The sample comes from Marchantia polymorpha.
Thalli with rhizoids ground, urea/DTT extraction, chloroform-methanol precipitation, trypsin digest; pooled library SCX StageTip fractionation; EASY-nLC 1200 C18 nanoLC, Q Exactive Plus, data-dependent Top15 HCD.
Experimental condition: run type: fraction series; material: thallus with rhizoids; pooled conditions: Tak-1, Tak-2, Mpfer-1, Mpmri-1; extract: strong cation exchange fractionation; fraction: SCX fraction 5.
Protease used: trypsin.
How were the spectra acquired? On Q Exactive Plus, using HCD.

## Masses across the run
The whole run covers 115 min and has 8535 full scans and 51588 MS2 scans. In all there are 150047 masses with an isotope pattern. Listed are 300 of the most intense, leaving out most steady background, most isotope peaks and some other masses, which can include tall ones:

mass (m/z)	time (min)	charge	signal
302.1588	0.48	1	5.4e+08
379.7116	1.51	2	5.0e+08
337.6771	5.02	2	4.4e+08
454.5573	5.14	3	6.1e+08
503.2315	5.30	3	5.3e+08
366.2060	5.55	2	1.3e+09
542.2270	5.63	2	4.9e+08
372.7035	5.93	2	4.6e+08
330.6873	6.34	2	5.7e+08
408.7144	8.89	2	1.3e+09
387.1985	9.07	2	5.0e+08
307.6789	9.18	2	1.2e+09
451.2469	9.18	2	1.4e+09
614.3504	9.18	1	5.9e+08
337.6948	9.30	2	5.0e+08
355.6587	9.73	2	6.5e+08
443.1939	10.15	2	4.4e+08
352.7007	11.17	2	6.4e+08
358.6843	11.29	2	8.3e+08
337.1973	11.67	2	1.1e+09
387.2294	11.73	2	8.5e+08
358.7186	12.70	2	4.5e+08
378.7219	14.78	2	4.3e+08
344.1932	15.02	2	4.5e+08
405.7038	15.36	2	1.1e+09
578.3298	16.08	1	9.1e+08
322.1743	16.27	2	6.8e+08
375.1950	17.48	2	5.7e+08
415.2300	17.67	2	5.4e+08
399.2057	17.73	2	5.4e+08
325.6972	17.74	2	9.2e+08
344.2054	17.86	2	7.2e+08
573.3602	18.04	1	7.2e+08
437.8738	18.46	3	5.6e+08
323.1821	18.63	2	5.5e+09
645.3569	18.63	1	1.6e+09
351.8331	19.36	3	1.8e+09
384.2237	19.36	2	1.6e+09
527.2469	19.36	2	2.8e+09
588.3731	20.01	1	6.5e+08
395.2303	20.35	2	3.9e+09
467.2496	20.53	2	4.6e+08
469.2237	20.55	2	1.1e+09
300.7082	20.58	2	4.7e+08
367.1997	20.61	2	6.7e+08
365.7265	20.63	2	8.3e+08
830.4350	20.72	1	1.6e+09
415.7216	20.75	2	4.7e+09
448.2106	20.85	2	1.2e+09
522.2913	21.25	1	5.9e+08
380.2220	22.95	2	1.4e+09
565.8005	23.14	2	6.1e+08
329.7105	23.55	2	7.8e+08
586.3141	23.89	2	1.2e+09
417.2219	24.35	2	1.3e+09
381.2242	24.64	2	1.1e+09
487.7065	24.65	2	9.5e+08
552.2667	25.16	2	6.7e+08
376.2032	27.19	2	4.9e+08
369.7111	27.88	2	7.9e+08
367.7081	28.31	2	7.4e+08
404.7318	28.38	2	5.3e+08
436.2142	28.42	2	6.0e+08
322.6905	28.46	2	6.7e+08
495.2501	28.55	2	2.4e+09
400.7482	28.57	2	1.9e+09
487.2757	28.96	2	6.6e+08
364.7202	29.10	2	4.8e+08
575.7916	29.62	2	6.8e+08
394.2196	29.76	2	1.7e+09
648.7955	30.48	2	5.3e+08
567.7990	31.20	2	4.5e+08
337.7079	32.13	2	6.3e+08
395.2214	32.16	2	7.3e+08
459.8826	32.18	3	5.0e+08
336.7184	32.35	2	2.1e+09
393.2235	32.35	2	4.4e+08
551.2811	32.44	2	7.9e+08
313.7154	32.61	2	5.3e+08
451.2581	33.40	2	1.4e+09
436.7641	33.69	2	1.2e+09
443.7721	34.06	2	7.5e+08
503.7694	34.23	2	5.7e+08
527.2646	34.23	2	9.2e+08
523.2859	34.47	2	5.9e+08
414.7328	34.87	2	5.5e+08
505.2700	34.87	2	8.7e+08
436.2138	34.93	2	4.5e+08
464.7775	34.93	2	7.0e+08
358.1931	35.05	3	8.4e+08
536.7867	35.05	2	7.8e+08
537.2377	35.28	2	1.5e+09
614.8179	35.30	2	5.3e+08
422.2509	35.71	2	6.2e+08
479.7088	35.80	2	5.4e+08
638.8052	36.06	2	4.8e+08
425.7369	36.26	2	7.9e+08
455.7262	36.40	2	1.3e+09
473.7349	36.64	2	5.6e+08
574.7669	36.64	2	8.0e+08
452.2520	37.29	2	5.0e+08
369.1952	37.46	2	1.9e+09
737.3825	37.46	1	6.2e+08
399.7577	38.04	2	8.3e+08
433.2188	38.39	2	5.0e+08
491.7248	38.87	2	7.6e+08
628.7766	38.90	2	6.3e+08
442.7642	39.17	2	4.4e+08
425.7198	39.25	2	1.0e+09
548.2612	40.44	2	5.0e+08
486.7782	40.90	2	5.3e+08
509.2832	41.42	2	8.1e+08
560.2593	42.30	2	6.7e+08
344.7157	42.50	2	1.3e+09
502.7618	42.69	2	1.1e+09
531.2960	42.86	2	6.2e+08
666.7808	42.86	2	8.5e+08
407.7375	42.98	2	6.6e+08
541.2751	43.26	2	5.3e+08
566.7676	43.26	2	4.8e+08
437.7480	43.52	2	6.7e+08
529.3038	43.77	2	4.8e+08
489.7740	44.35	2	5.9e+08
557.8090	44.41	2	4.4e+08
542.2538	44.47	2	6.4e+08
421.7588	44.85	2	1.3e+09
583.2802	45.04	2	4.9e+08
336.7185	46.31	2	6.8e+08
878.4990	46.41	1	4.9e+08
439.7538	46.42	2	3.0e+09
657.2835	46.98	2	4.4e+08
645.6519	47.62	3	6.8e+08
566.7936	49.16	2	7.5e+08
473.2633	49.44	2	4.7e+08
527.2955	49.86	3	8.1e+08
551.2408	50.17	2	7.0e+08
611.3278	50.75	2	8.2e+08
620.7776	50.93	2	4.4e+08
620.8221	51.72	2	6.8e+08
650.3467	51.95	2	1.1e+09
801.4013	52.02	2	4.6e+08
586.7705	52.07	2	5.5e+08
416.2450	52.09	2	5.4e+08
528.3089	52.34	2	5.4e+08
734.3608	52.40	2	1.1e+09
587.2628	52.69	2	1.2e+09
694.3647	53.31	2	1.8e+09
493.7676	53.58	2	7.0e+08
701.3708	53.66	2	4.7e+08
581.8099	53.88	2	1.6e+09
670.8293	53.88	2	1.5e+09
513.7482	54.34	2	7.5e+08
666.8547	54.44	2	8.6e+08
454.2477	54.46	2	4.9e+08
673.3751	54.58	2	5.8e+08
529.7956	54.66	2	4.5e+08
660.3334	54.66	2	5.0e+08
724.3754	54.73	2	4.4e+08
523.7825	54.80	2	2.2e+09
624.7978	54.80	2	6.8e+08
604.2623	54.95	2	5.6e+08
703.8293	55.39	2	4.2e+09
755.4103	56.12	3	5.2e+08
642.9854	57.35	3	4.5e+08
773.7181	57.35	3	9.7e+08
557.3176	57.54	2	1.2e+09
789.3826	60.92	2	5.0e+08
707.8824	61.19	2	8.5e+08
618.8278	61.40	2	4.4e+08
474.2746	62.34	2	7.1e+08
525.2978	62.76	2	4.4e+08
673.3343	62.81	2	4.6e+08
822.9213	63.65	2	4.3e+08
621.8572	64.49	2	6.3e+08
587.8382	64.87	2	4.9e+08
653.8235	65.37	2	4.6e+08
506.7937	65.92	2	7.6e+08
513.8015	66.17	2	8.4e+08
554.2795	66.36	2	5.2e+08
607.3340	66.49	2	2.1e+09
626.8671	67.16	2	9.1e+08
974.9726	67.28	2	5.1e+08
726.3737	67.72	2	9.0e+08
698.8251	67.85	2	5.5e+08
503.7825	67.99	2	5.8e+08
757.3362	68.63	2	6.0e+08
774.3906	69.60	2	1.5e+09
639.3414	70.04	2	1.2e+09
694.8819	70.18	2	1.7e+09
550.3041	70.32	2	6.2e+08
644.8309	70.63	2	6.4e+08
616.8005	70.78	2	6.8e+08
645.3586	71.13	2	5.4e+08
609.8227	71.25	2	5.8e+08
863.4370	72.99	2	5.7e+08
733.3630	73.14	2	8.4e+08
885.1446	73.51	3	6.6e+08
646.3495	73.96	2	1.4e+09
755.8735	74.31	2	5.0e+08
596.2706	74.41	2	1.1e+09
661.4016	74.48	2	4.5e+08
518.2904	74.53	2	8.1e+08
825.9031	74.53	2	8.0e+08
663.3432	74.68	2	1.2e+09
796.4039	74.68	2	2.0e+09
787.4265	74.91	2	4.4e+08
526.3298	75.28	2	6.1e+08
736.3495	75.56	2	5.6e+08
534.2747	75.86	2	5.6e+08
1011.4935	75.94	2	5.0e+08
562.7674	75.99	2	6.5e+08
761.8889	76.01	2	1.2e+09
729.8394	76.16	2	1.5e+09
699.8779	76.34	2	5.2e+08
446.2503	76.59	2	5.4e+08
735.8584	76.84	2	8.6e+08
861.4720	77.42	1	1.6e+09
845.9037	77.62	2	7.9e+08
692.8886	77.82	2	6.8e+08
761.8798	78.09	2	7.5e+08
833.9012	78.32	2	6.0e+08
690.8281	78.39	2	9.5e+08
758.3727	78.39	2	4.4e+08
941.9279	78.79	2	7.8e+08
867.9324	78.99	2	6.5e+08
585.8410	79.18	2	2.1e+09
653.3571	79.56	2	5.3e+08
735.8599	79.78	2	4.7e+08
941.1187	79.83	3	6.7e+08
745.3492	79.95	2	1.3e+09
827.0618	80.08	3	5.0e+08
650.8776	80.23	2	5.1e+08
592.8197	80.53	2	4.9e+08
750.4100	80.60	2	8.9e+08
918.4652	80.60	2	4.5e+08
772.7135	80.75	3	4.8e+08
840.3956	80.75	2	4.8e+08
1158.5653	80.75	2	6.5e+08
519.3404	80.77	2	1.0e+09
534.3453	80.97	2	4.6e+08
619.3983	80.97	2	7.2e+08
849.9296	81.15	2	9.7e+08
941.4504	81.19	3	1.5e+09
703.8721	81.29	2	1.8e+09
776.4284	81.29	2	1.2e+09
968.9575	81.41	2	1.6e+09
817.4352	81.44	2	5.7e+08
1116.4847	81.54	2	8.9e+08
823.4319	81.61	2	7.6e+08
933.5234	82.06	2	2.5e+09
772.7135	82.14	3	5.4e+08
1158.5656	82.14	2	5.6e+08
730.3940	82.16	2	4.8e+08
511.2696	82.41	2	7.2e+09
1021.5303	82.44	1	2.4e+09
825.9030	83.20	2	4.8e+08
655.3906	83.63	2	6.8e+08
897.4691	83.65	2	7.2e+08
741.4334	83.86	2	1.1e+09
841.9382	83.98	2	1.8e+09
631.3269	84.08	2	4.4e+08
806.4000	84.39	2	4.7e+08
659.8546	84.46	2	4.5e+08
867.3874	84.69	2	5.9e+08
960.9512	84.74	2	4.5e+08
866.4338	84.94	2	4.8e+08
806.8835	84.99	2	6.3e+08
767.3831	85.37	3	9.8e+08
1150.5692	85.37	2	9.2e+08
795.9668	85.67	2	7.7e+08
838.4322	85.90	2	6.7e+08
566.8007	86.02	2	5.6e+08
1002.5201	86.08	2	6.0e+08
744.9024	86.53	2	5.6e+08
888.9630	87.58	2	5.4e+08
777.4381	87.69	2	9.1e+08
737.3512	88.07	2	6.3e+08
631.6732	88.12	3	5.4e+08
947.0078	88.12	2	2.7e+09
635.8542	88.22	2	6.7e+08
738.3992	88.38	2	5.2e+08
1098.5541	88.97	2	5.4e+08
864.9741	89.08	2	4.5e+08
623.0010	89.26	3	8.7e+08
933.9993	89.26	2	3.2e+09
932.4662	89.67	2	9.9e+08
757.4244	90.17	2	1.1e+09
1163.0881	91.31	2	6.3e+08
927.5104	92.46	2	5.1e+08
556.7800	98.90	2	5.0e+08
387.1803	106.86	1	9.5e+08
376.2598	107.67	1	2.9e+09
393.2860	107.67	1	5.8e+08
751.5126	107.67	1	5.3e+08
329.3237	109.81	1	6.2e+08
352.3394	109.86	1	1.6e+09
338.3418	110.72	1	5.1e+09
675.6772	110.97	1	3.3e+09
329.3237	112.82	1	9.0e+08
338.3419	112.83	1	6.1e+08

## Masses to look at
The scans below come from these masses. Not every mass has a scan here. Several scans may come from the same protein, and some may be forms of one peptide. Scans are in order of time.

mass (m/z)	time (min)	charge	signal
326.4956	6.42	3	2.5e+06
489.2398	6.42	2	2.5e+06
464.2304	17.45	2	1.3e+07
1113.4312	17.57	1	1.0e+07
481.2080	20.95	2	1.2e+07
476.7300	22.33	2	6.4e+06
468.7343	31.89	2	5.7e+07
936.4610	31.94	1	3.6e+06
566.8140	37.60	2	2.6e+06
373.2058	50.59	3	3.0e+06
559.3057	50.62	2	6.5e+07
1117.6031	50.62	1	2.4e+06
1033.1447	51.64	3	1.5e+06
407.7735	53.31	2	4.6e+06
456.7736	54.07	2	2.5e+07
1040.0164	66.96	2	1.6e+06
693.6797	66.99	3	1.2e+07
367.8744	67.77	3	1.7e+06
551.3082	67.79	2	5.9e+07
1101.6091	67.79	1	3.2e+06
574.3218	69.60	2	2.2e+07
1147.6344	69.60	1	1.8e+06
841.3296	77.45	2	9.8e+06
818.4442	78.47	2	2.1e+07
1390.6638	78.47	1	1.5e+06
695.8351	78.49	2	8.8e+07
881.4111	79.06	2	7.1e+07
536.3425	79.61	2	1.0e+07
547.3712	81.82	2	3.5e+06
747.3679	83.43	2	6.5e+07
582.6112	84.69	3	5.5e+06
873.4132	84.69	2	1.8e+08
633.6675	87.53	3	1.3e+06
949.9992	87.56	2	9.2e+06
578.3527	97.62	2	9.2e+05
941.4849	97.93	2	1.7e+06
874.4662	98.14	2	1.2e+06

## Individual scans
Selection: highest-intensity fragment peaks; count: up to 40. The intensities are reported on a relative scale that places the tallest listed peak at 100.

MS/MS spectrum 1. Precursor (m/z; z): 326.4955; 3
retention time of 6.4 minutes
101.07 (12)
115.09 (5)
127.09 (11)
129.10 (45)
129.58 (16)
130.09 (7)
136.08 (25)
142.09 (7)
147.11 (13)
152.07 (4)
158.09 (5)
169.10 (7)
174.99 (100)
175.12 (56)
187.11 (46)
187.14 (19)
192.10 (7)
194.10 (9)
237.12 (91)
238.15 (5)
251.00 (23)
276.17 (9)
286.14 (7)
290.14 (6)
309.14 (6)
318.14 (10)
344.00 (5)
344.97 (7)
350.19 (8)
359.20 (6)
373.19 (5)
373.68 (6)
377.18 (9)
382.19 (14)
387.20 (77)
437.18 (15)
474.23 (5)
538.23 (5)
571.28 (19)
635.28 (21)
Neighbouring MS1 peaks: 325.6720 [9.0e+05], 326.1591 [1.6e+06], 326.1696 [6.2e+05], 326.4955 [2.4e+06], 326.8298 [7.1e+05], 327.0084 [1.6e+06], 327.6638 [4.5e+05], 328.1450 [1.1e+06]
Candidate: DVKPDM[+15.9949]TR [99%]
Ion assignments: y2-H2O²⁺ = 129.58, y1-NH3 = 158.09, y1 = 175.12, a2 = 187.11, y2 = 276.17, y5-CH4SO²⁺ = 286.14, y5-H2O²⁺ = 309.14, y5²⁺ = 318.14, y6-CH4SO²⁺ = 350.19, y3-CH4SO = 359.20, y6-H2O²⁺ = 373.19, y6-NH3²⁺ = 373.68, y6²⁺ = 382.19, y4-CH4SO = 474.23, y4 = 538.23, y5-CH4SO = 571.28, y5 = 635.28

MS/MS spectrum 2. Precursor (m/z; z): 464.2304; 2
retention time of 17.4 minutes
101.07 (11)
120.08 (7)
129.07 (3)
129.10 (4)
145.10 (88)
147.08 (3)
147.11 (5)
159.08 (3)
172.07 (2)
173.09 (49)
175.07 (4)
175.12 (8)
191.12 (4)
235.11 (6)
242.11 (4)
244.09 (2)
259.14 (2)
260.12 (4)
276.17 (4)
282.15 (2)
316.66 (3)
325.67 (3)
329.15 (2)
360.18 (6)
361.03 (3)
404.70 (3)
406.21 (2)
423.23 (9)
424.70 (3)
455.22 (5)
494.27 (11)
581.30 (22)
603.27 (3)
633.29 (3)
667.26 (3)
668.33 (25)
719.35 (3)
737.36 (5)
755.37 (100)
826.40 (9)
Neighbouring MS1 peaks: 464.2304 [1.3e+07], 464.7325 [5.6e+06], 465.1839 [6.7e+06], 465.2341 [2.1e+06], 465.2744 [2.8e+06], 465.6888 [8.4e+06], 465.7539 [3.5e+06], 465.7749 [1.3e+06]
Candidate: TASSSAFTR [99%]
Ion assignments: Imm-F = 120.08, a2 = 145.10, SS-CO internal = 147.08, AS internal = 159.08, b2 = 173.09, SS internal = 175.07, y1 = 175.12, b3-H2O = 242.11, y2-NH3 = 259.14, b3 = 260.12, y2 = 276.17, y5-H2O²⁺ = 282.15, y6-H2O²⁺ = 325.67, b4-H2O = 329.15, y8-H2O²⁺ = 404.70, y3-NH3 = 406.21, y3 = 423.23, precursor-H2O²⁺ = 455.22, y4 = 494.27, y5 = 581.30, y6 = 668.33, y7-H2O = 737.36, y7 = 755.37, y8 = 826.40

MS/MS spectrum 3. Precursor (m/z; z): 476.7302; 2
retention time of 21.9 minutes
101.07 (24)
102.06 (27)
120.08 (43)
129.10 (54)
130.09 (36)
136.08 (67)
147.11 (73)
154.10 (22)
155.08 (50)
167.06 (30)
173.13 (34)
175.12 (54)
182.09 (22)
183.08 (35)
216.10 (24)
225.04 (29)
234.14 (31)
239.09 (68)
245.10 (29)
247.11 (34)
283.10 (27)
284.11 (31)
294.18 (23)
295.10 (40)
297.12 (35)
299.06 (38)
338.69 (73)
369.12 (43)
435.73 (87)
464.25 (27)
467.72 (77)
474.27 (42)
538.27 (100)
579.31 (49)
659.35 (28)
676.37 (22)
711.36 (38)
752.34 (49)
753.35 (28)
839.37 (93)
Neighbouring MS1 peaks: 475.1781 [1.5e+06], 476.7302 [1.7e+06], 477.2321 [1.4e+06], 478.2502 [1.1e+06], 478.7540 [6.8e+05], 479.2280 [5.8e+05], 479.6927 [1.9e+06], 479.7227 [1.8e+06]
Candidate: QANTPM[+15.9949]FK [99%]
Ion assignments: a1 = 101.07, Imm-F = 120.08, y1-H2O = 129.10, y1-NH3 = 130.09, y1 = 147.11, b2-H2O = 182.09, b2-NH3 = 183.08, y2 = 294.18, b3-NH3 = 297.12, precursor-H2O²⁺ = 467.72, y4-CH4SO = 474.27, y4 = 538.27, y6 = 753.35

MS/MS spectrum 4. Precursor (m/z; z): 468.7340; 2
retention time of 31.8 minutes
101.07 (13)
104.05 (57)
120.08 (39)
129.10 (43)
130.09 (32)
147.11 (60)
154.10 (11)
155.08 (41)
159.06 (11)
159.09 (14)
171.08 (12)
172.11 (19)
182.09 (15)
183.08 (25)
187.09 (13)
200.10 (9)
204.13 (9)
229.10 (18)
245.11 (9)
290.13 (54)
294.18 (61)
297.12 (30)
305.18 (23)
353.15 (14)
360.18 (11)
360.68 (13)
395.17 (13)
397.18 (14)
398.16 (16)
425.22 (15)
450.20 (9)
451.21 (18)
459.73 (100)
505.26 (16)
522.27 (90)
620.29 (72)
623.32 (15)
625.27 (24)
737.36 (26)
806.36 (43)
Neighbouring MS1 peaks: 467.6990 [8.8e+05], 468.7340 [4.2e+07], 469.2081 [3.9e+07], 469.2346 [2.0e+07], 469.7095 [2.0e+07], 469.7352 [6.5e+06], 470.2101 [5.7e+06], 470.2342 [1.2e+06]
Compared with scan 3, the neutral mass is about 15.99 Da lighter. Recurring here: that scan's y1 and y2. Moved by the same mass: that scan's y4 to 522.27, y6 to 737.36.
Candidate: QANTPMFK [99%]
Ion assignments: a1 = 101.07, Imm-M = 104.05, Imm-F = 120.08, y1-H2O = 129.10, y1-NH3 = 130.09, y1 = 147.11, a2 = 172.11, b2-H2O = 182.09, b2-NH3 = 183.08, b2 = 200.10, PM internal = 229.10, y2 = 294.18, b3-NH3 = 297.12, y6-H2O²⁺ = 360.18, y6-NH3²⁺ = 360.68, b4-H2O = 397.18, b4-NH3 = 398.16, y3 = 425.22, precursor-H2O²⁺ = 459.73, y4 = 522.27, y5 = 623.32, b6-H2O = 625.27, y6 = 737.36
Probably mixed in: MWDAETGK/2 at m/z 469.21, with y2 = 204.13, y3 = 305.18, y5 = 505.26, y6 = 620.29, y7 = 806.36

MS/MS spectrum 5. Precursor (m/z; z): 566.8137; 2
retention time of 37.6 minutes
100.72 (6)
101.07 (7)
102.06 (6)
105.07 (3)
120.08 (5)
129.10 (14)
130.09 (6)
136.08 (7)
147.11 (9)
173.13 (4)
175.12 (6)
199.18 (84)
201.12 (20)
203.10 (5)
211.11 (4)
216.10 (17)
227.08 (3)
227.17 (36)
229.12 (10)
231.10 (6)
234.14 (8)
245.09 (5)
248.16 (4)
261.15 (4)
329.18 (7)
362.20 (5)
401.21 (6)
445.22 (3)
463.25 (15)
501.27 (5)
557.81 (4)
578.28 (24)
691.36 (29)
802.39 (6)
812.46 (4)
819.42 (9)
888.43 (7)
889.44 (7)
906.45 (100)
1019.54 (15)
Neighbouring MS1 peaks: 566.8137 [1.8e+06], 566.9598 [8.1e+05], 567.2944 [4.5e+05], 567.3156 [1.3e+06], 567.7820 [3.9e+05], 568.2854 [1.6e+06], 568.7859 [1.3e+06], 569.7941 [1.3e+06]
Candidate: ILSQIDTQSK [99%]
Ion assignments: Imm-Q = 101.07, y1-H2O = 129.10, y1-NH3 = 130.09, y1 = 147.11, LS-CO internal = 173.13, a2 = 199.18, LS internal = 201.12, SQ internal = 216.10, b2 = 227.17, ID internal = 229.12, y2 = 234.14, LSQ internal = 329.18, y3 = 362.20, y7-H2O²⁺ = 401.21, y8-NH3²⁺ = 445.22, y4 = 463.25, y9-H2O²⁺ = 501.27, precursor-H2O²⁺ = 557.81, y5 = 578.28, y6 = 691.36, y7-NH3 = 802.39, y7 = 819.42, y8 = 906.45, y9 = 1019.54

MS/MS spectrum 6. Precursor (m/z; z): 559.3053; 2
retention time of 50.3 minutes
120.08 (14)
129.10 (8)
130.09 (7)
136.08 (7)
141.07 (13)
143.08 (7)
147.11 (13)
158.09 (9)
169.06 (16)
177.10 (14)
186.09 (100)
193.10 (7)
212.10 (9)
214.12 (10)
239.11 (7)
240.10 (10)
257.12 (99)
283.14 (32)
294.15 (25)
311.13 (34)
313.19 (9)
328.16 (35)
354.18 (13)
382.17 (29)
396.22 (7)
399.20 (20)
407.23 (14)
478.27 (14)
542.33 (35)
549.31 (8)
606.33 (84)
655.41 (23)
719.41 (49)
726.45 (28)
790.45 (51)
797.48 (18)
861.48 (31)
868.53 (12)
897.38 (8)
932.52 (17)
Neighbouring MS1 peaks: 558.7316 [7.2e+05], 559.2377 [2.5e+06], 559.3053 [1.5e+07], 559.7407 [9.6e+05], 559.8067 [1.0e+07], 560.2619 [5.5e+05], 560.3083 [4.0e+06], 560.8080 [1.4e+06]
Candidate: ANAAAIGAALM[+15.9949]K [99%]
Ion assignments: y1-H2O = 129.10, y1-NH3 = 130.09, AA internal = 143.08, y1 = 147.11, a2 = 158.09, b2-NH3 = 169.06, b2 = 186.09, AAA internal = 214.12, b3-H2O = 239.11, b3-NH3 = 240.10, b3 = 257.12, y2 = 294.15, b4-NH3 = 311.13, AAIG internal = 313.19, b4 = 328.16, b5-NH3 = 382.17, b5 = 399.20, y3 = 407.23, y4 = 478.27, y6-CH4SO = 542.33, y5 = 549.31, y6 = 606.33, y7-CH4SO = 655.41, y7 = 719.41, y8-CH4SO = 726.45, y8 = 790.45, y9-CH4SO = 797.48, y9 = 861.48, y10-CH4SO = 868.53, y10 = 932.52

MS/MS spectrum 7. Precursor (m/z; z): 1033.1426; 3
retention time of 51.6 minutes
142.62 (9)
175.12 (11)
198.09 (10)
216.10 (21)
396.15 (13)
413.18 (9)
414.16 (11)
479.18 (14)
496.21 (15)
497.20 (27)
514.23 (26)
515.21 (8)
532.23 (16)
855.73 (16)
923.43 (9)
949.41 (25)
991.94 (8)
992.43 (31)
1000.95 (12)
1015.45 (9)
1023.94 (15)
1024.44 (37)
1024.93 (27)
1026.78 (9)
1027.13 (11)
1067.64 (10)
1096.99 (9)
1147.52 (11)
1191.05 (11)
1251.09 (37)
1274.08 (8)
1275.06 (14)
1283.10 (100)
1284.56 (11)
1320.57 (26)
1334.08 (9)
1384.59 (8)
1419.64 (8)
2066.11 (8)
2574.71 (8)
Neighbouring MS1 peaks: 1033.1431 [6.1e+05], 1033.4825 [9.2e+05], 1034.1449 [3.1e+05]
Candidate: QSNTTPSSTSSSSPASGLVTGNVTSTSM[+15.9949]NHR with an M+1 precursor [85%]
Ion assignments: y1 = 175.12, b2-H2O = 198.09, b2 = 216.10, b4-H2O = 413.18, b4-NH3 = 414.16, b5-H2O = 514.23, b5-NH3 = 515.21, b5 = 532.23, y8 = 949.41, precursor-NH3³⁺ = 1027.13, y23²⁺ = 1147.52, y24²⁺ = 1191.05, y26-CH4SO²⁺ = 1251.09, y26-H2O²⁺ = 1274.08, y26²⁺ = 1283.10, y12 = 1320.57, y13 = 1419.64

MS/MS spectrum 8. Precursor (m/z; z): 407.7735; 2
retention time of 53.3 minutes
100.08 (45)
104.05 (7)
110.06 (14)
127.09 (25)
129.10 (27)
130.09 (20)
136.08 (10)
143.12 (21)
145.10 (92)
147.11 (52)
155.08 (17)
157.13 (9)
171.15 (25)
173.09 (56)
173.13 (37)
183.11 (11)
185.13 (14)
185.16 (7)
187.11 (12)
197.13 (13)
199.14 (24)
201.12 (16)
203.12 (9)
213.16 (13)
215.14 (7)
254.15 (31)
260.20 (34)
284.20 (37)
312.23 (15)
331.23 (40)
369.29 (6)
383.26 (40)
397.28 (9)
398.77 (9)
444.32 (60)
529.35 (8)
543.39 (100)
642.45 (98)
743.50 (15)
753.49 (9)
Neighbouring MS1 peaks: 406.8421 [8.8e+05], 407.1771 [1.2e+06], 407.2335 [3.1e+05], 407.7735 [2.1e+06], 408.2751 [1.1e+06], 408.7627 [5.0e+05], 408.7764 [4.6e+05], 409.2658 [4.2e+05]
Candidate: ATVVIAIK [99%]
Ion assignments: y1-H2O = 129.10, y1-NH3 = 130.09, a2 = 145.10, y1 = 147.11, b2-H2O = 155.08, IA-CO internal = 157.13, VV-CO internal = 171.15, b2 = 173.09, TV-CO internal = 173.13, TV-H2O internal = 183.11, IA internal = 185.13, VI-CO internal = 185.16, VV internal = 199.14, TV internal = 201.12, VI internal = 213.16, b3-H2O = 254.15, y2 = 260.20, VIA internal = 284.20, VVI internal = 312.23, y3 = 331.23, VVIA internal = 383.26, VIAI internal = 397.28, precursor-H2O²⁺ = 398.77, y4 = 444.32, y5 = 543.39, y6 = 642.45, y7 = 743.50

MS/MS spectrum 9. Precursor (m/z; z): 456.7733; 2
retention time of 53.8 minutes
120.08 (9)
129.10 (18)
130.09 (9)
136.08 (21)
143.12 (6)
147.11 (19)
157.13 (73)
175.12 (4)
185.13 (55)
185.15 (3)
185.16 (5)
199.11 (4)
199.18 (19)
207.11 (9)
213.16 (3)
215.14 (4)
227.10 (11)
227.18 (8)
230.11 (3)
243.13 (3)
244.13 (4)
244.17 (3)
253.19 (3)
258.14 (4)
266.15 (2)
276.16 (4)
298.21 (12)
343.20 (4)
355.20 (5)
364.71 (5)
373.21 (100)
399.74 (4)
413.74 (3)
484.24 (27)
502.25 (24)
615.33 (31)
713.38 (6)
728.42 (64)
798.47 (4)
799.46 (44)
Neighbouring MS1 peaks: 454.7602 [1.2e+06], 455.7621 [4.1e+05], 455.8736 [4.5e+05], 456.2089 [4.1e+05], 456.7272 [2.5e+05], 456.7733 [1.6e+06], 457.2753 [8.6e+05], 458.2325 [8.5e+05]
Candidate: LALIEPEK [99%]
Ion assignments: y1-H2O = 129.10, y1-NH3 = 130.09, y1 = 147.11, a2 = 157.13, b2 = 185.13, EP-CO internal = 199.11, LI-CO internal = 199.18, IE-CO internal = 215.14, EP internal = 227.10, LI internal = 227.18, IE internal = 243.13, y2-H2O = 258.14, y2 = 276.16, b3 = 298.21, y3-H2O = 355.20, y6²⁺ = 364.71, y3 = 373.21, y4-H2O = 484.24, y4 = 502.25, y5 = 615.33, y6 = 728.42, y7 = 799.46

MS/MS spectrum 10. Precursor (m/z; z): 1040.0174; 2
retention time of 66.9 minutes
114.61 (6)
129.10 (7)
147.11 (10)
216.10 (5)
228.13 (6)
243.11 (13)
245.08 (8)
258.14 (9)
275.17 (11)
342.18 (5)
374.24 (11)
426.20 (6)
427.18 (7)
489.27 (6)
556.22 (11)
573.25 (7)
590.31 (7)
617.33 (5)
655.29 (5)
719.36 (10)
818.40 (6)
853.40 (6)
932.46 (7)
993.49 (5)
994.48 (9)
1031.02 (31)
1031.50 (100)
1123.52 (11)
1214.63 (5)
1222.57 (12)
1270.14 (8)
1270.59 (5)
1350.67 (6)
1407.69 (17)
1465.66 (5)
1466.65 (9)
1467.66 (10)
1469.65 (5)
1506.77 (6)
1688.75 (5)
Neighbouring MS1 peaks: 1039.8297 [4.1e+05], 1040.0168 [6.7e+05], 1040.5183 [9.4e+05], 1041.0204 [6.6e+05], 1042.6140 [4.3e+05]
Candidate: QSLDEVGKVEFQETDVQK [99%]
Ion assignments: y1-H2O = 129.10, y1 = 147.11, b2 = 216.10, VQ internal = 228.13, DE internal = 245.08, y2-NH3 = 258.14, y2 = 275.17, y3 = 374.24, b4-H2O = 426.20, b4-NH3 = 427.18, y4 = 489.27, b5-NH3 = 556.22, b5 = 573.25, y5 = 590.31, b6-NH3 = 655.29, y6 = 719.36, y14²⁺ = 818.40, b15²⁺ = 853.40, y16²⁺ = 932.46, y8 = 994.48, precursor-H2O²⁺ = 1031.02, precursor-NH3²⁺ = 1031.50, y9 = 1123.52, b11-H2O = 1214.63, y10 = 1222.57, y11 = 1350.67, y12 = 1407.69, y13 = 1506.77, b15-NH3 = 1688.75

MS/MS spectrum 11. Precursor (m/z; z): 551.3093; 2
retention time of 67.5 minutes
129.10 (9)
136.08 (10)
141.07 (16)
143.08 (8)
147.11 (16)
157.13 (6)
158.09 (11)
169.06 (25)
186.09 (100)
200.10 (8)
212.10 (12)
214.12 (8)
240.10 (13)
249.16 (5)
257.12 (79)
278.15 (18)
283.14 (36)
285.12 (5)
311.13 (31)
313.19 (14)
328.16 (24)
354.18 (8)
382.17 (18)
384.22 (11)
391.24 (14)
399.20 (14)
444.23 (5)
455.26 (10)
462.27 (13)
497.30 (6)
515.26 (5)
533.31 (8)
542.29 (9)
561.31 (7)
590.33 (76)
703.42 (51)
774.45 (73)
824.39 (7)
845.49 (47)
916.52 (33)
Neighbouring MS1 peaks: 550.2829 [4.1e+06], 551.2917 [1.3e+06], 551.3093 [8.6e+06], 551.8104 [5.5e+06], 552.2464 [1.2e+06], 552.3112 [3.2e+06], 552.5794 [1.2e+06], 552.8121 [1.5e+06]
Relative to scan 6, the neutral mass is about 15.99 Da lighter. Recurring here: that scan's b2, b3, b4, b5 and y1. Moved by the same mass: scan 6's y2 to 278.15, y3 to 391.24, y4 to 462.27, y5 to 533.31, y6 to 590.33.
Candidate: ANAAAIGAALMK [99%]
Ion assignments: y1-H2O = 129.10, AA internal = 143.08, y1 = 147.11, a2 = 158.09, b2-NH3 = 169.06, b2 = 186.09, GAA internal = 200.10, AAA internal = 214.12, b3-NH3 = 240.10, b3 = 257.12, y2 = 278.15, b4-NH3 = 311.13, AAIG internal = 313.19, b4 = 328.16, b5-NH3 = 382.17, y3 = 391.24, b5 = 399.20, y4 = 462.27, y5 = 533.31, y6 = 590.33, y7 = 703.42, y8 = 774.45, y9 = 845.49, y10 = 916.52

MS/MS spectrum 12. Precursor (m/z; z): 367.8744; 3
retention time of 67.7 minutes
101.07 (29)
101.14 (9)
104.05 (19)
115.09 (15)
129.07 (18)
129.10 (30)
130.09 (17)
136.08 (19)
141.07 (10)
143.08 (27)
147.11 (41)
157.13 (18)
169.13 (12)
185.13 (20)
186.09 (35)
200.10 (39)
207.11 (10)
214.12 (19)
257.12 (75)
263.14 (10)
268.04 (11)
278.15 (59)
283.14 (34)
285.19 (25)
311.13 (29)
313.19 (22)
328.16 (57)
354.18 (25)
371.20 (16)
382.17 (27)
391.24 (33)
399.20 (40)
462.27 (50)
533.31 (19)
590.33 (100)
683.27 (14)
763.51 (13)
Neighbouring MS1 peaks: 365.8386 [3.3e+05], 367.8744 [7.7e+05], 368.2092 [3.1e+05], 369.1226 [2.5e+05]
Same neutral mass as scan 11, in a different charge state and at about the same time. Recurring here: scan 11's b4, b5, y1, y2, y3, y4, y5 and y6.
Candidate: ANAAAIGAALMK [99%]
Ion assignments: GA-CO internal = 101.07, Imm-M = 104.05, AA-CO internal = 115.09, GA internal = 129.07, y1-H2O = 129.10, y1-NH3 = 130.09, AA internal = 143.08, y1 = 147.11, AI-CO internal = 157.13, AI internal = 185.13, b2 = 186.09, GAA internal = 200.10, AAA internal = 214.12, b3 = 257.12, y2 = 278.15, b4-NH3 = 311.13, AAIG internal = 313.19, b4 = 328.16, a5 = 371.20, b5-NH3 = 382.17, y3 = 391.24, b5 = 399.20, y4 = 462.27, y5 = 533.31, y6 = 590.33

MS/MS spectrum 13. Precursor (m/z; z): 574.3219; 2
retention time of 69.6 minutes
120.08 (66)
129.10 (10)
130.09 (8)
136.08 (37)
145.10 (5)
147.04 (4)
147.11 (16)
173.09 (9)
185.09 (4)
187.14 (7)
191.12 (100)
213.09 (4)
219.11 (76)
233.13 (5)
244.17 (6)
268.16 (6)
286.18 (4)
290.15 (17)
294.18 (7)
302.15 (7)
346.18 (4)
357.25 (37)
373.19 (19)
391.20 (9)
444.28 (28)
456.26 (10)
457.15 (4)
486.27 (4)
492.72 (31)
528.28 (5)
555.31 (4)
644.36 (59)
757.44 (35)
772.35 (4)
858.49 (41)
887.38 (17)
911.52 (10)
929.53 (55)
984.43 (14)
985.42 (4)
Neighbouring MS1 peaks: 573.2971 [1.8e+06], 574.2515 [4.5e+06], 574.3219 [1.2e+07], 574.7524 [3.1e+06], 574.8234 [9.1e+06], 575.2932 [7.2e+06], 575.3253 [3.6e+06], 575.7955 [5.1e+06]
Candidate: AFATIAESPLK [99%]
Ion assignments: Imm-F = 120.08, y1-H2O = 129.10, y1-NH3 = 130.09, AT-CO internal = 145.10, y1 = 147.11, AT internal = 173.09, SP internal = 185.09, a2 = 191.12, b2 = 219.11, ATI-H2O internal = 268.16, ATI internal = 286.18, b3 = 290.15, y3 = 357.25, b4-H2O = 373.19, b4 = 391.20, y4 = 444.28, y9-H2O²⁺ = 456.26, b5-H2O = 486.27, y5-H2O = 555.31, y6 = 644.36, y7 = 757.44, y8 = 858.49, y9-H2O = 911.52, y9 = 929.53
Probably mixed in: YPDEDSFFK/2 at m/z 574.25, with y2 = 294.18, y4 = 528.28, y6 = 772.35, y7 = 887.38, y8 = 984.43

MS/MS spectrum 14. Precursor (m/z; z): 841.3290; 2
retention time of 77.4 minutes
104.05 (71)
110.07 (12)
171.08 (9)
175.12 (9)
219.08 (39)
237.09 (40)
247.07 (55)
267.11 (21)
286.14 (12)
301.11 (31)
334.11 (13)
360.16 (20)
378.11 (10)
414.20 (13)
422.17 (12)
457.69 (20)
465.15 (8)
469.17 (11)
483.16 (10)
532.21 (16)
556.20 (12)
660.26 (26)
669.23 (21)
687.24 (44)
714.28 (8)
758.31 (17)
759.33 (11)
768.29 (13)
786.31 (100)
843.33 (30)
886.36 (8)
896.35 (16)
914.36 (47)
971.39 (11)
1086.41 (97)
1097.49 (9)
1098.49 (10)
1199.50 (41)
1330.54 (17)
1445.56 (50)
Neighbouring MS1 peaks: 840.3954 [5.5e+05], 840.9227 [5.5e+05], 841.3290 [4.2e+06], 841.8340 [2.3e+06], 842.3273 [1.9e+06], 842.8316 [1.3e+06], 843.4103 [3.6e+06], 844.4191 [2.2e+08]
Candidate: HESDSMVGAGDIMDMS [99%]
Ion assignments: Imm-M = 104.05, Imm-H = 110.07, y2-H2O = 219.08, y2 = 237.09, MD internal = 247.07, b2 = 267.11, GDI internal = 286.14, GAGD internal = 301.11, y3-H2O = 334.11, DIM internal = 360.16, MDM internal = 378.11, b8²⁺ = 422.17, b9²⁺ = 457.69, y4-H2O = 465.15, b4 = 469.17, y4 = 483.16, b5 = 556.20, b6-H2O = 669.23, b6 = 687.24, b14-H2O²⁺ = 714.28, a7 = 758.31, y7 = 768.29, b7 = 786.31, b8 = 843.33, y9 = 896.35, b9 = 914.36, b10 = 971.39, b11 = 1086.41, b12 = 1199.50, b13 = 1330.54, b14 = 1445.56

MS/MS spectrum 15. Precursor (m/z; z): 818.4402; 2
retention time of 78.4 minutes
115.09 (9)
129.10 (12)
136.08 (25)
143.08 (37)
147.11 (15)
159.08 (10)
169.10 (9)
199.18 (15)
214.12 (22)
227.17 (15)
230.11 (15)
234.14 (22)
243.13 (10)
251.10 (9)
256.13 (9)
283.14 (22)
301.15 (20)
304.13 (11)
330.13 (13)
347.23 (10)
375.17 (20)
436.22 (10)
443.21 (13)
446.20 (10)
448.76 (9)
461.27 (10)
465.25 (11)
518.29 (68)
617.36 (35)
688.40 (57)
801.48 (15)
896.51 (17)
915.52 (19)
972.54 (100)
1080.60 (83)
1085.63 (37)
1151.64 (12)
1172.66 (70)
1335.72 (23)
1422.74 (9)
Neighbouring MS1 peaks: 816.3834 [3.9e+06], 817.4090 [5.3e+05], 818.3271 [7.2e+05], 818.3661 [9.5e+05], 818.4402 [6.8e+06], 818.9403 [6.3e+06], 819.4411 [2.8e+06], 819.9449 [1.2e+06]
Candidate: AAASYSLGNIAVGNLSK [99%]
Ion assignments: a2 = 115.09, y1-H2O = 129.10, Imm-Y = 136.08, b2 = 143.08, y1 = 147.11, AS internal = 159.08, b3 = 214.12, AAS internal = 230.11, y2 = 234.14, SY internal = 251.10, b4-H2O = 283.14, b4 = 301.15, y3 = 347.23, b5-H2O = 446.20, y4 = 461.27, y5 = 518.29, y6 = 617.36, y7 = 688.40, y8 = 801.48, y9 = 915.52, y10 = 972.54, y11 = 1085.63, y12 = 1172.66, y13 = 1335.72

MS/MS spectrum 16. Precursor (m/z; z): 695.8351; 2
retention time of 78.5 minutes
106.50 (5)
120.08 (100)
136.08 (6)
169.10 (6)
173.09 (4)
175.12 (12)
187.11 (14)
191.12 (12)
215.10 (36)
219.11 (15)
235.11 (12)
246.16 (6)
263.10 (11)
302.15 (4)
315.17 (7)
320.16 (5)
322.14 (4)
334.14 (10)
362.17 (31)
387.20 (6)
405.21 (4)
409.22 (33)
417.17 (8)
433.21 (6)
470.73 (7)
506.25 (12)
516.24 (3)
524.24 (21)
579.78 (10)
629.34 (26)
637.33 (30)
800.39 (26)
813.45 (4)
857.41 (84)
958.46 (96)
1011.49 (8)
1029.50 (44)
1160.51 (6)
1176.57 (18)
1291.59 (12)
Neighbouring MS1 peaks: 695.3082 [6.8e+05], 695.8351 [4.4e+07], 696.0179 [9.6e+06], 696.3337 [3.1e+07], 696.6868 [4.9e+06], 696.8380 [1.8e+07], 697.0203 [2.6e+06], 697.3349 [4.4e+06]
Candidate: VDFATGYIDYAR [99%]
Ion assignments: Imm-F = 120.08, Imm-Y = 136.08, AT internal = 173.09, y1 = 175.12, a2 = 187.11, FA-CO internal = 191.12, b2 = 215.10, FA internal = 219.11, YA internal = 235.11, y2 = 246.16, DF internal = 263.10, FAT-H2O internal = 302.15, FAT internal = 320.16, TGY internal = 322.14, DFA internal = 334.14, b3 = 362.17, a4 = 405.21, y3 = 409.22, b4 = 433.21, y8-H2O²⁺ = 470.73, y9-H2O²⁺ = 506.25, b5-H2O = 516.24, y4 = 524.24, y10-H2O²⁺ = 579.78, y5 = 637.33, y6 = 800.39, y7 = 857.41, y8 = 958.46, y9-H2O = 1011.49, y9 = 1029.50, y10 = 1176.57, y11 = 1291.59

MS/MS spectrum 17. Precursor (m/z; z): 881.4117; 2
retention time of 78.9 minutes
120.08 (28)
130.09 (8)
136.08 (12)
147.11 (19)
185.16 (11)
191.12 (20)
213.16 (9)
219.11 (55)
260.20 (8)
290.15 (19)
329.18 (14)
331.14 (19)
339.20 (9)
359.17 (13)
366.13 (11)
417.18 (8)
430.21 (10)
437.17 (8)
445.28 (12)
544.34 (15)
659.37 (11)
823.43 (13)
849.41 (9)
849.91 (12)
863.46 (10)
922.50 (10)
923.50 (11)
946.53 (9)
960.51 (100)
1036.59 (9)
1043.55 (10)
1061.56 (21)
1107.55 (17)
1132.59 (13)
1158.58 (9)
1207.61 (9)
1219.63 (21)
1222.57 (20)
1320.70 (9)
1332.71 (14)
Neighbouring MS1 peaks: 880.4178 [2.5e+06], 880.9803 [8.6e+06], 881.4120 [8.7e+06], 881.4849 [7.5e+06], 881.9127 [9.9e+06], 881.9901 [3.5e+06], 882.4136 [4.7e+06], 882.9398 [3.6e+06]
Candidate: FAASYDM[+15.9949]PGFDVNAIK [99%]
Ion assignments: Imm-F = 120.08, y1-NH3 = 130.09, Imm-Y = 136.08, y1 = 147.11, a2 = 191.12, b2 = 219.11, y2 = 260.20, b3 = 290.15, b4-H2O = 359.17, SYD internal = 366.13, PGFD internal = 417.18, ASYD internal = 437.17, y4 = 445.28, y5 = 544.34, y6 = 659.37, precursor-CH4SO²⁺ = 849.41, precursor-CH4SO²⁺ isotope = 849.91, y8 = 863.46, y9 = 960.51, y10-CH4SO = 1043.55, y10 = 1107.55, y11 = 1222.57

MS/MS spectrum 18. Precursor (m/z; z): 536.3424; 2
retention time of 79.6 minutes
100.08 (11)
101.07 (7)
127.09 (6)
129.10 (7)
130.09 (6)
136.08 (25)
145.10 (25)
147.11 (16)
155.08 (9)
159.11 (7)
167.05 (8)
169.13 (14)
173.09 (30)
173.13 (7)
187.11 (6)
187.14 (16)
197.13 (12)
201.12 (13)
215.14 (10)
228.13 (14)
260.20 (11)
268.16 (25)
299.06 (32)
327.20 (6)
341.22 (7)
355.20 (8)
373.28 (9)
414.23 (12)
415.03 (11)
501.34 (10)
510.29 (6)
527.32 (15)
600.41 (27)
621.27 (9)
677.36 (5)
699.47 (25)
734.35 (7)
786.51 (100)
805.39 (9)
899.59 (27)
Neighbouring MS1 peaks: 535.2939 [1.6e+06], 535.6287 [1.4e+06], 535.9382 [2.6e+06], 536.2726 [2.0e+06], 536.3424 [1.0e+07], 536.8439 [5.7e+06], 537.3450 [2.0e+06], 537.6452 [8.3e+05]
Candidate: ATISVVQILK [99%]
Ion assignments: Imm-Q = 101.07, y1-H2O = 129.10, y1-NH3 = 130.09, a2 = 145.10, y1 = 147.11, b2-H2O = 155.08, SV-CO internal = 159.11, b2 = 173.09, IS-CO internal = 173.13, SV internal = 187.11, TI-CO internal = 187.14, TI-H2O internal = 197.13, IS internal = 201.12, TI internal = 215.14, VQ internal = 228.13, y2 = 260.20, b3-H2O = 268.16, VVQ internal = 327.20, VQI internal = 341.22, b4-H2O = 355.20, y3 = 373.28, SVVQ internal = 414.23, y4 = 501.34, y5 = 600.41, y6 = 699.47, y7 = 786.51, y8 = 899.59

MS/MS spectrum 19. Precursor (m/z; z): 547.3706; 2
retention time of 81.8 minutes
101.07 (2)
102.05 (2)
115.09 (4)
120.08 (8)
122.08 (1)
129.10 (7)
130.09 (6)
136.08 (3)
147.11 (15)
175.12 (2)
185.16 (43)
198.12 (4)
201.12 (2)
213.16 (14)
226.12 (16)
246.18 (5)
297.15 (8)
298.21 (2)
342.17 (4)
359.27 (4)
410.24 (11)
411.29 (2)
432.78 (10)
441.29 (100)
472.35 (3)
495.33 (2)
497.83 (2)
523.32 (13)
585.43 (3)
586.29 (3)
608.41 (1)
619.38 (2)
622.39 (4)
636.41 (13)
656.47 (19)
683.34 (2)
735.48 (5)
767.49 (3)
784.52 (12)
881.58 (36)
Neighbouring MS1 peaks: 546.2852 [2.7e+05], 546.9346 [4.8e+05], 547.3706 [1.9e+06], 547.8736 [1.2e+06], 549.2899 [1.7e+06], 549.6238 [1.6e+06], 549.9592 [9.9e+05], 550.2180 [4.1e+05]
Candidate: VLPQALILVK [99%]
Ion assignments: Imm-Q = 101.07, y1-H2O = 129.10, y1-NH3 = 130.09, y1 = 147.11, a2 = 185.16, PQ-CO internal = 198.12, b2 = 213.16, PQ internal = 226.12, y2 = 246.18, PQA internal = 297.15, ALI internal = 298.21, y3 = 359.27, LPQA internal = 410.24, ALIL internal = 411.29, y8-NH3²⁺ = 432.78, y8²⁺ = 441.29, y4 = 472.35, y9²⁺ = 497.83, PQALI internal = 523.32, y5 = 585.43, b6 = 622.39, PQALIL internal = 636.41, y6 = 656.47, b7 = 735.48, y7-NH3 = 767.49, y7 = 784.52, y8 = 881.58

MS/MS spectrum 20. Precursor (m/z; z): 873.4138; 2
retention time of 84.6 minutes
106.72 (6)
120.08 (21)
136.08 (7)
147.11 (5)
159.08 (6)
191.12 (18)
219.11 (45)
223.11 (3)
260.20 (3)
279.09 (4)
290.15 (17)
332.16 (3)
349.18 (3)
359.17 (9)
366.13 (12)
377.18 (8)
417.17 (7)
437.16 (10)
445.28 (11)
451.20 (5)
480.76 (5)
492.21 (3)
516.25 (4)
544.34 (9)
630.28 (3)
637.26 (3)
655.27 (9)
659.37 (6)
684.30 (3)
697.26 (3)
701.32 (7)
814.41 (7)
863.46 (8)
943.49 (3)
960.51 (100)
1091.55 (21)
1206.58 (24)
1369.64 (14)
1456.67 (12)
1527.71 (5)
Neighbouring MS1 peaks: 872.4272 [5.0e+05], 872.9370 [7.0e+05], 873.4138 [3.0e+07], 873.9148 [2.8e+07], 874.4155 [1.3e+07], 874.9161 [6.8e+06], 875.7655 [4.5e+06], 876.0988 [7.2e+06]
Against scan 17, this peptide measures about 16.00 Da lighter. Recurring here: that scan's b3, y1, y2, y4, y5, y6, y8 and y9. Moved by the same mass: that scan's y10 to 1091.55, y11 to 1206.58.
Candidate: FAASYDMPGFDVNAIK [99%]
Ion assignments: Imm-F = 120.08, Imm-Y = 136.08, y1 = 147.11, AS internal = 159.08, a2 = 191.12, b2 = 219.11, y2 = 260.20, YD internal = 279.09, b3 = 290.15, a4 = 349.18, b4-H2O = 359.17, SYD internal = 366.13, b4 = 377.18, PGFD internal = 417.17, ASYD internal = 437.16, y4 = 445.28, y9²⁺ = 480.76, PGFDV internal = 516.25, y5 = 544.34, PGFDVN internal = 630.28, b6-H2O = 637.26, b6 = 655.27, y6 = 659.37, y8 = 863.46, y9-NH3 = 943.49, y9 = 960.51, y10 = 1091.55, y11 = 1206.58, y12 = 1369.64, y13 = 1456.67, y14 = 1527.71

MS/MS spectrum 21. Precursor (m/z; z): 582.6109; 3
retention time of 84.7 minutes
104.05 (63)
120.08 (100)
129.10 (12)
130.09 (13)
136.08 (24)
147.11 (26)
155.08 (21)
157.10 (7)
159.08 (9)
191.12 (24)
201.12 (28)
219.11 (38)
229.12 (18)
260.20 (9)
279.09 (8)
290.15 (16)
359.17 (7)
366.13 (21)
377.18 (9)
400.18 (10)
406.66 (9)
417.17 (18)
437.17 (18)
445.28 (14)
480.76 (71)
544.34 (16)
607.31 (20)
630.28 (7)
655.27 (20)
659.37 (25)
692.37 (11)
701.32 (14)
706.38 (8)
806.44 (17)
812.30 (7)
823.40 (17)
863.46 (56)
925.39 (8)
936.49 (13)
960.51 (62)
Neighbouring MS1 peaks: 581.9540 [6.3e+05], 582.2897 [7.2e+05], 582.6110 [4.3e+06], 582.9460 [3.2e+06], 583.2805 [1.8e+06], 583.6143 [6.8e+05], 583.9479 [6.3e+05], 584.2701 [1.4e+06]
Same neutral mass as scan 20, in a different charge state and at about the same time. The peaks in common include scan 20's y1, y2, y4, y5, y6, y8, y9 and y9²⁺.
Candidate: FAASYDMPGFDVNAIK [99%]
Ion assignments: Imm-M = 104.05, Imm-F = 120.08, y1-H2O = 129.10, y1-NH3 = 130.09, Imm-Y = 136.08, y1 = 147.11, PG internal = 155.08, AS internal = 159.08, a2 = 191.12, b2 = 219.11, y2 = 260.20, b3 = 290.15, b4-H2O = 359.17, SYD internal = 366.13, b4 = 377.18, DVNA internal = 400.18, PGFD internal = 417.17, ASYD internal = 437.17, y4 = 445.28, y9²⁺ = 480.76, y5 = 544.34, PGFDVN internal = 630.28, b6 = 655.27, y6 = 659.37, y7 = 806.44, y8 = 863.46, y9 = 960.51

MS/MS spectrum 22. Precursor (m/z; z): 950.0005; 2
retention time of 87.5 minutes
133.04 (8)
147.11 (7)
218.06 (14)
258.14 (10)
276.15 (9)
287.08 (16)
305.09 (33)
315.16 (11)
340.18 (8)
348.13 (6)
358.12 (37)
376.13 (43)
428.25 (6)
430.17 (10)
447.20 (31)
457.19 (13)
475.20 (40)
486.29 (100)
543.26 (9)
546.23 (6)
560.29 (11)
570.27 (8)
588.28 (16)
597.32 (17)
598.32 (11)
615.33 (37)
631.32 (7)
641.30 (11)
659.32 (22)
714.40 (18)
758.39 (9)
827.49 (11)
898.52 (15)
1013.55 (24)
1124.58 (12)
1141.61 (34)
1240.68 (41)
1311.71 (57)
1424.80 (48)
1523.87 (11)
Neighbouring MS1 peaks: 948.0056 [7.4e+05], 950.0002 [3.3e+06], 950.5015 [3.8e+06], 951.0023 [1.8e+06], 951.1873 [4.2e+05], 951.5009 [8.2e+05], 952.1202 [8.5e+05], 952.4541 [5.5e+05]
Candidate: C[+57.0215]GSAVLAVQDALVEPLEK [99%]
Ion assignments: a1 = 133.04, y1 = 147.11, b2 = 218.06, y2-H2O = 258.14, y2 = 276.15, b3-H2O = 287.08, b3 = 305.09, GSAV internal = 315.16, EPL internal = 340.18, a4 = 348.13, b4-H2O = 358.12, b4 = 376.13, a5 = 447.20, b5-H2O = 457.19, b5 = 475.20, y4 = 486.29, a6 = 560.29, b6-H2O = 570.27, b6 = 588.28, y5-H2O = 597.32, y5 = 615.33, a7 = 631.32, b7-H2O = 641.30, b7 = 659.32, y6 = 714.40, b8 = 758.39, y7 = 827.49, y8 = 898.52, y9 = 1013.55, y10-NH3 = 1124.58, y10 = 1141.61, y11 = 1240.68, y12 = 1311.71, y13 = 1424.80, y14 = 1523.87

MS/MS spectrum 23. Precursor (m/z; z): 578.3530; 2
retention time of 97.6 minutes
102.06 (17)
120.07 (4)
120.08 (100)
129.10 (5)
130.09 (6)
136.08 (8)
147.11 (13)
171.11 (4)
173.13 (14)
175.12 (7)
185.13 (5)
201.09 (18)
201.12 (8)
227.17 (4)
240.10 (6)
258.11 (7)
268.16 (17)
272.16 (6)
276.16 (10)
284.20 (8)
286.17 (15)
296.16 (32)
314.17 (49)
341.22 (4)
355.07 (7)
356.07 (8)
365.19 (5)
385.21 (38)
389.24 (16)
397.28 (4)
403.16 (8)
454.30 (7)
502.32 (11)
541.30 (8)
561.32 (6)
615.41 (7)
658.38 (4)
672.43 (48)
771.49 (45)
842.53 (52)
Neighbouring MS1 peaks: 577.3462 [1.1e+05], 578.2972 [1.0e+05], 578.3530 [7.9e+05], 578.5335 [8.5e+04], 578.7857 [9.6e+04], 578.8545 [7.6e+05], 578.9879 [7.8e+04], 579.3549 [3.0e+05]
Candidate: [+42.0106]-ASLAVGLILEK [99%]
Ion assignments: Imm-E = 102.06, y1-H2O = 129.10, y1-NH3 = 130.09, y1 = 147.11, AV internal = 171.11, SL-CO internal = 173.13, LA internal = 185.13, b2 = 201.09, SL internal = 201.12, LI internal = 227.17, SLA internal = 272.16, y2 = 276.16, LAV internal = 284.20, a3 = 286.17, b3-H2O = 296.16, b3 = 314.17, LAVG internal = 341.22, b4 = 385.21, y3 = 389.24, GLIL internal = 397.28, y4 = 502.32, b6 = 541.30, y5 = 615.41, y6 = 672.43, y7 = 771.49, y8 = 842.53

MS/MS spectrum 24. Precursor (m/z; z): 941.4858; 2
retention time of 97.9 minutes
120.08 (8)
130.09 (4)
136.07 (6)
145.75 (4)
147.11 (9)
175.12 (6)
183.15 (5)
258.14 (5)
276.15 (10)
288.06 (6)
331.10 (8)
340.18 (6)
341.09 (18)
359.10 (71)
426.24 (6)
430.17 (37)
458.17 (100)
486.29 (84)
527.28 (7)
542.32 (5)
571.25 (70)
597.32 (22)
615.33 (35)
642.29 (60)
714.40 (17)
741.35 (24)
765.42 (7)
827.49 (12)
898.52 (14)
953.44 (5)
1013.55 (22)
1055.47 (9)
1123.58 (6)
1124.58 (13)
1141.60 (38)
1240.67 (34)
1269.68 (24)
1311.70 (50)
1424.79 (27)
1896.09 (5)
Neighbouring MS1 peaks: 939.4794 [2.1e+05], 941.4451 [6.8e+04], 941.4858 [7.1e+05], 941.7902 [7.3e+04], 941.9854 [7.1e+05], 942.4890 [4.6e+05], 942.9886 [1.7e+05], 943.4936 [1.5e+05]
Relative to scan 22, the neutral mass is about 17.03 Da lighter. Recurring here: scan 22's y6, y7, y8, y9, y10, y11, y12 and y13. Moved by the same mass: that scan's b3 to 288.06, b4 to 359.10, b5 to 458.17, b6 to 571.25, b7 to 642.29.
Candidate: C[+39.9949]GSAVLAVQDALVEPLEK [70%]
Ion assignments: y1-NH3 = 130.09, y1 = 147.11, y2-H2O = 258.14, y2 = 276.15, b3 = 288.06, a4 = 331.10, EPL internal = 340.18, b4-H2O = 341.09, b4 = 359.10, a5 = 430.17, b5 = 458.17, y4 = 486.29, b6 = 571.25, y5-H2O = 597.32, y5 = 615.33, b7 = 642.29, y6 = 714.40, b8 = 741.35, y7 = 827.49, y8 = 898.52, y9 = 1013.55, b11 = 1055.47, y10-NH3 = 1124.58, y10 = 1141.60, y11 = 1240.67, y12 = 1311.70, y13 = 1424.79

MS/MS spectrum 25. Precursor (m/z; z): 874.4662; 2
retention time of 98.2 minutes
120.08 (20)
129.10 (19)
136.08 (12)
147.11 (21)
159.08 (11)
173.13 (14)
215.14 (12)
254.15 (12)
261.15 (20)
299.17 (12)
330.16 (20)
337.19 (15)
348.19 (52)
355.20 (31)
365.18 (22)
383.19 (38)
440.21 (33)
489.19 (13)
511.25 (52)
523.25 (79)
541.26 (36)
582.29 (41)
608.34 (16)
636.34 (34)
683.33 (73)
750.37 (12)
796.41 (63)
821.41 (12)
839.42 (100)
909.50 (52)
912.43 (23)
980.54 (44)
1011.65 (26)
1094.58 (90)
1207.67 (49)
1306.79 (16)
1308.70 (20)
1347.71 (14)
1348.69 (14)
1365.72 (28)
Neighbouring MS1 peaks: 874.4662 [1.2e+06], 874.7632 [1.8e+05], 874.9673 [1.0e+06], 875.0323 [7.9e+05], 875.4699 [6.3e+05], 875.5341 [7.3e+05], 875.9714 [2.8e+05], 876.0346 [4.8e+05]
Candidate: [-17.0265]-QASLGTLNALLTAYSNK [99%]
Ion assignments: y1-H2O = 129.10, Imm-Y = 136.08, y1 = 147.11, AS internal = 159.08, TL internal = 215.14, y2 = 261.15, LNA internal = 299.17, y3 = 348.19, a4 = 355.20, b4-H2O = 365.18, b4 = 383.19, b5 = 440.21, y4 = 511.25, b6-H2O = 523.25, b6 = 541.26, y5 = 582.29, b7-H2O = 636.34, y6 = 683.33, b8-H2O = 750.37, y7 = 796.41, b9-H2O = 821.41, b9 = 839.42, y8 = 909.50, y9 = 980.54, y10 = 1094.58, y11 = 1207.67, y13-H2O = 1347.71, y13 = 1365.72

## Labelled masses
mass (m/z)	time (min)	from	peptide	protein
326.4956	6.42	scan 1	DVKPDM[+15.9949]TR	Cullin-associated NEDD8-dissociated protein 1 (A0AAF6AKQ6)
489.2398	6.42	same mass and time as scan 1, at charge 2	DVKPDM[+15.9949]TR	Cullin-associated NEDD8-dissociated protein 1 (A0AAF6AKQ6)
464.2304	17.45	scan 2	TASSSAFTR	Cullin-associated NEDD8-dissociated protein 1 (A0AAF6AKQ6)
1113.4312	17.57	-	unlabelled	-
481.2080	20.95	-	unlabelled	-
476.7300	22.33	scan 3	QANTPM[+15.9949]FK	Serine hydroxymethyltransferase (A0A176VGA1)
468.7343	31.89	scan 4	QANTPMFK	Serine hydroxymethyltransferase (A0A176VGA1)
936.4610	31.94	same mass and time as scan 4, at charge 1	QANTPMFK	Serine hydroxymethyltransferase (A0A176VGA1)
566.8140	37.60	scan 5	ILSQIDTQSK	Cullin-associated NEDD8-dissociated protein 1 (A0AAF6AKQ6)
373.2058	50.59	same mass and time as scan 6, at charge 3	ANAAAIGAALM[+15.9949]K	Serine hydroxymethyltransferase (A0A176VGA1)
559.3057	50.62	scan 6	ANAAAIGAALM[+15.9949]K	Serine hydroxymethyltransferase (A0A176VGA1)
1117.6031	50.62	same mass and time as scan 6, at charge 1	ANAAAIGAALM[+15.9949]K	Serine hydroxymethyltransferase (A0A176VGA1)
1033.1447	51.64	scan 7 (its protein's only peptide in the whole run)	QSNTTPSSTSSSSPASGLVTGNVTSTSM[+15.9949]NHR with an M+1 precursor	Uncharacterized protein (A0A176W2N5) (rests on one peptide)
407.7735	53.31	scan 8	ATVVIAIK	Cullin-associated NEDD8-dissociated protein 1 (A0AAF6AKQ6)
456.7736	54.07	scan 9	LALIEPEK	Cullin-associated NEDD8-dissociated protein 1 (A0AAF6AKQ6)
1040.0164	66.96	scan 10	QSLDEVGKVEFQETDVQK	Cullin-associated NEDD8-dissociated protein 1 (A0AAF6AKQ6)
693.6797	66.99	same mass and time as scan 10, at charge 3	QSLDEVGKVEFQETDVQK	Cullin-associated NEDD8-dissociated protein 1 (A0AAF6AKQ6)
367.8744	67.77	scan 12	ANAAAIGAALMK	Serine hydroxymethyltransferase (A0A176VGA1)
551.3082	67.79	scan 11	ANAAAIGAALMK	Serine hydroxymethyltransferase (A0A176VGA1)
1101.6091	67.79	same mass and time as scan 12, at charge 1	ANAAAIGAALMK	Serine hydroxymethyltransferase (A0A176VGA1)
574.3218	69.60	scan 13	AFATIAESPLK	Cullin-associated NEDD8-dissociated protein 1 (A0AAF6AKQ6)
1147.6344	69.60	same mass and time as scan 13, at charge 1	AFATIAESPLK	Cullin-associated NEDD8-dissociated protein 1 (A0AAF6AKQ6)
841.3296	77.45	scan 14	HESDSMVGAGDIMDMS	Cullin-associated NEDD8-dissociated protein 1 (A0AAF6AKQ6)
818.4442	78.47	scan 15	AAASYSLGNIAVGNLSK	Cullin-associated NEDD8-dissociated protein 1 (A0AAF6AKQ6)
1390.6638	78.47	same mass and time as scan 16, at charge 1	VDFATGYIDYAR	Serine hydroxymethyltransferase (A0A176VGA1)
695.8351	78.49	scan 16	VDFATGYIDYAR	Serine hydroxymethyltransferase (A0A176VGA1)
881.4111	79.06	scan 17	FAASYDM[+15.9949]PGFDVNAIK	Serine hydroxymethyltransferase (A0A176VGA1)
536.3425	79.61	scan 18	ATISVVQILK	Cullin-associated NEDD8-dissociated protein 1 (A0AAF6AKQ6)
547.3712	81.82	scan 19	VLPQALILVK	Cullin-associated NEDD8-dissociated protein 1 (A0AAF6AKQ6)
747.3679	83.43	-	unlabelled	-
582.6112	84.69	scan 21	FAASYDMPGFDVNAIK	Serine hydroxymethyltransferase (A0A176VGA1)
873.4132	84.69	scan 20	FAASYDMPGFDVNAIK	Serine hydroxymethyltransferase (A0A176VGA1)
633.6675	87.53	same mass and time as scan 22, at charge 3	C[+57.0215]GSAVLAVQDALVEPLEK	Cullin-associated NEDD8-dissociated protein 1 (A0AAF6AKQ6)
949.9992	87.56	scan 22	C[+57.0215]GSAVLAVQDALVEPLEK	Cullin-associated NEDD8-dissociated protein 1 (A0AAF6AKQ6)
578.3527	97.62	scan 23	[+42.0106]-ASLAVGLILEK	Cullin-associated NEDD8-dissociated protein 1 (A0AAF6AKQ6)
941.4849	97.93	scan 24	C[+39.9949]GSAVLAVQDALVEPLEK (uncertain)	Cullin-associated NEDD8-dissociated protein 1 (A0AAF6AKQ6), if the peptide is right
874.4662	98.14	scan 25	[-17.0265]-QASLGTLNALLTAYSNK	Cullin-associated NEDD8-dissociated protein 1 (A0AAF6AKQ6)

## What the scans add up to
- Scans 1, 2, 5, 8, 9, 10, 13, 14, 15, 18, 19, 22, 23 and 25: 14 peptides of Cullin-associated NEDD8-dissociated protein 1 (Mp_1g02440, A0AAF6AKQ6). These scans cover residues 2-12, 209-218, 221-228, 626-636, 663-679, 732-741, 873-889, 894-903, 919-936, 963-970, 979-995, 1140-1157 and 1223-1238 of its 1238 residues. Scan 24 may belong here too.
- Scans 3, 4, 6, 11, 12, 16, 17, 20 and 21: 4 peptides of Serine hydroxymethyltransferase (AXG93_313s1130, A0A176VGA1). These scans cover residues 161-172, 305-312, 320-331 and 453-468 of its 473 residues.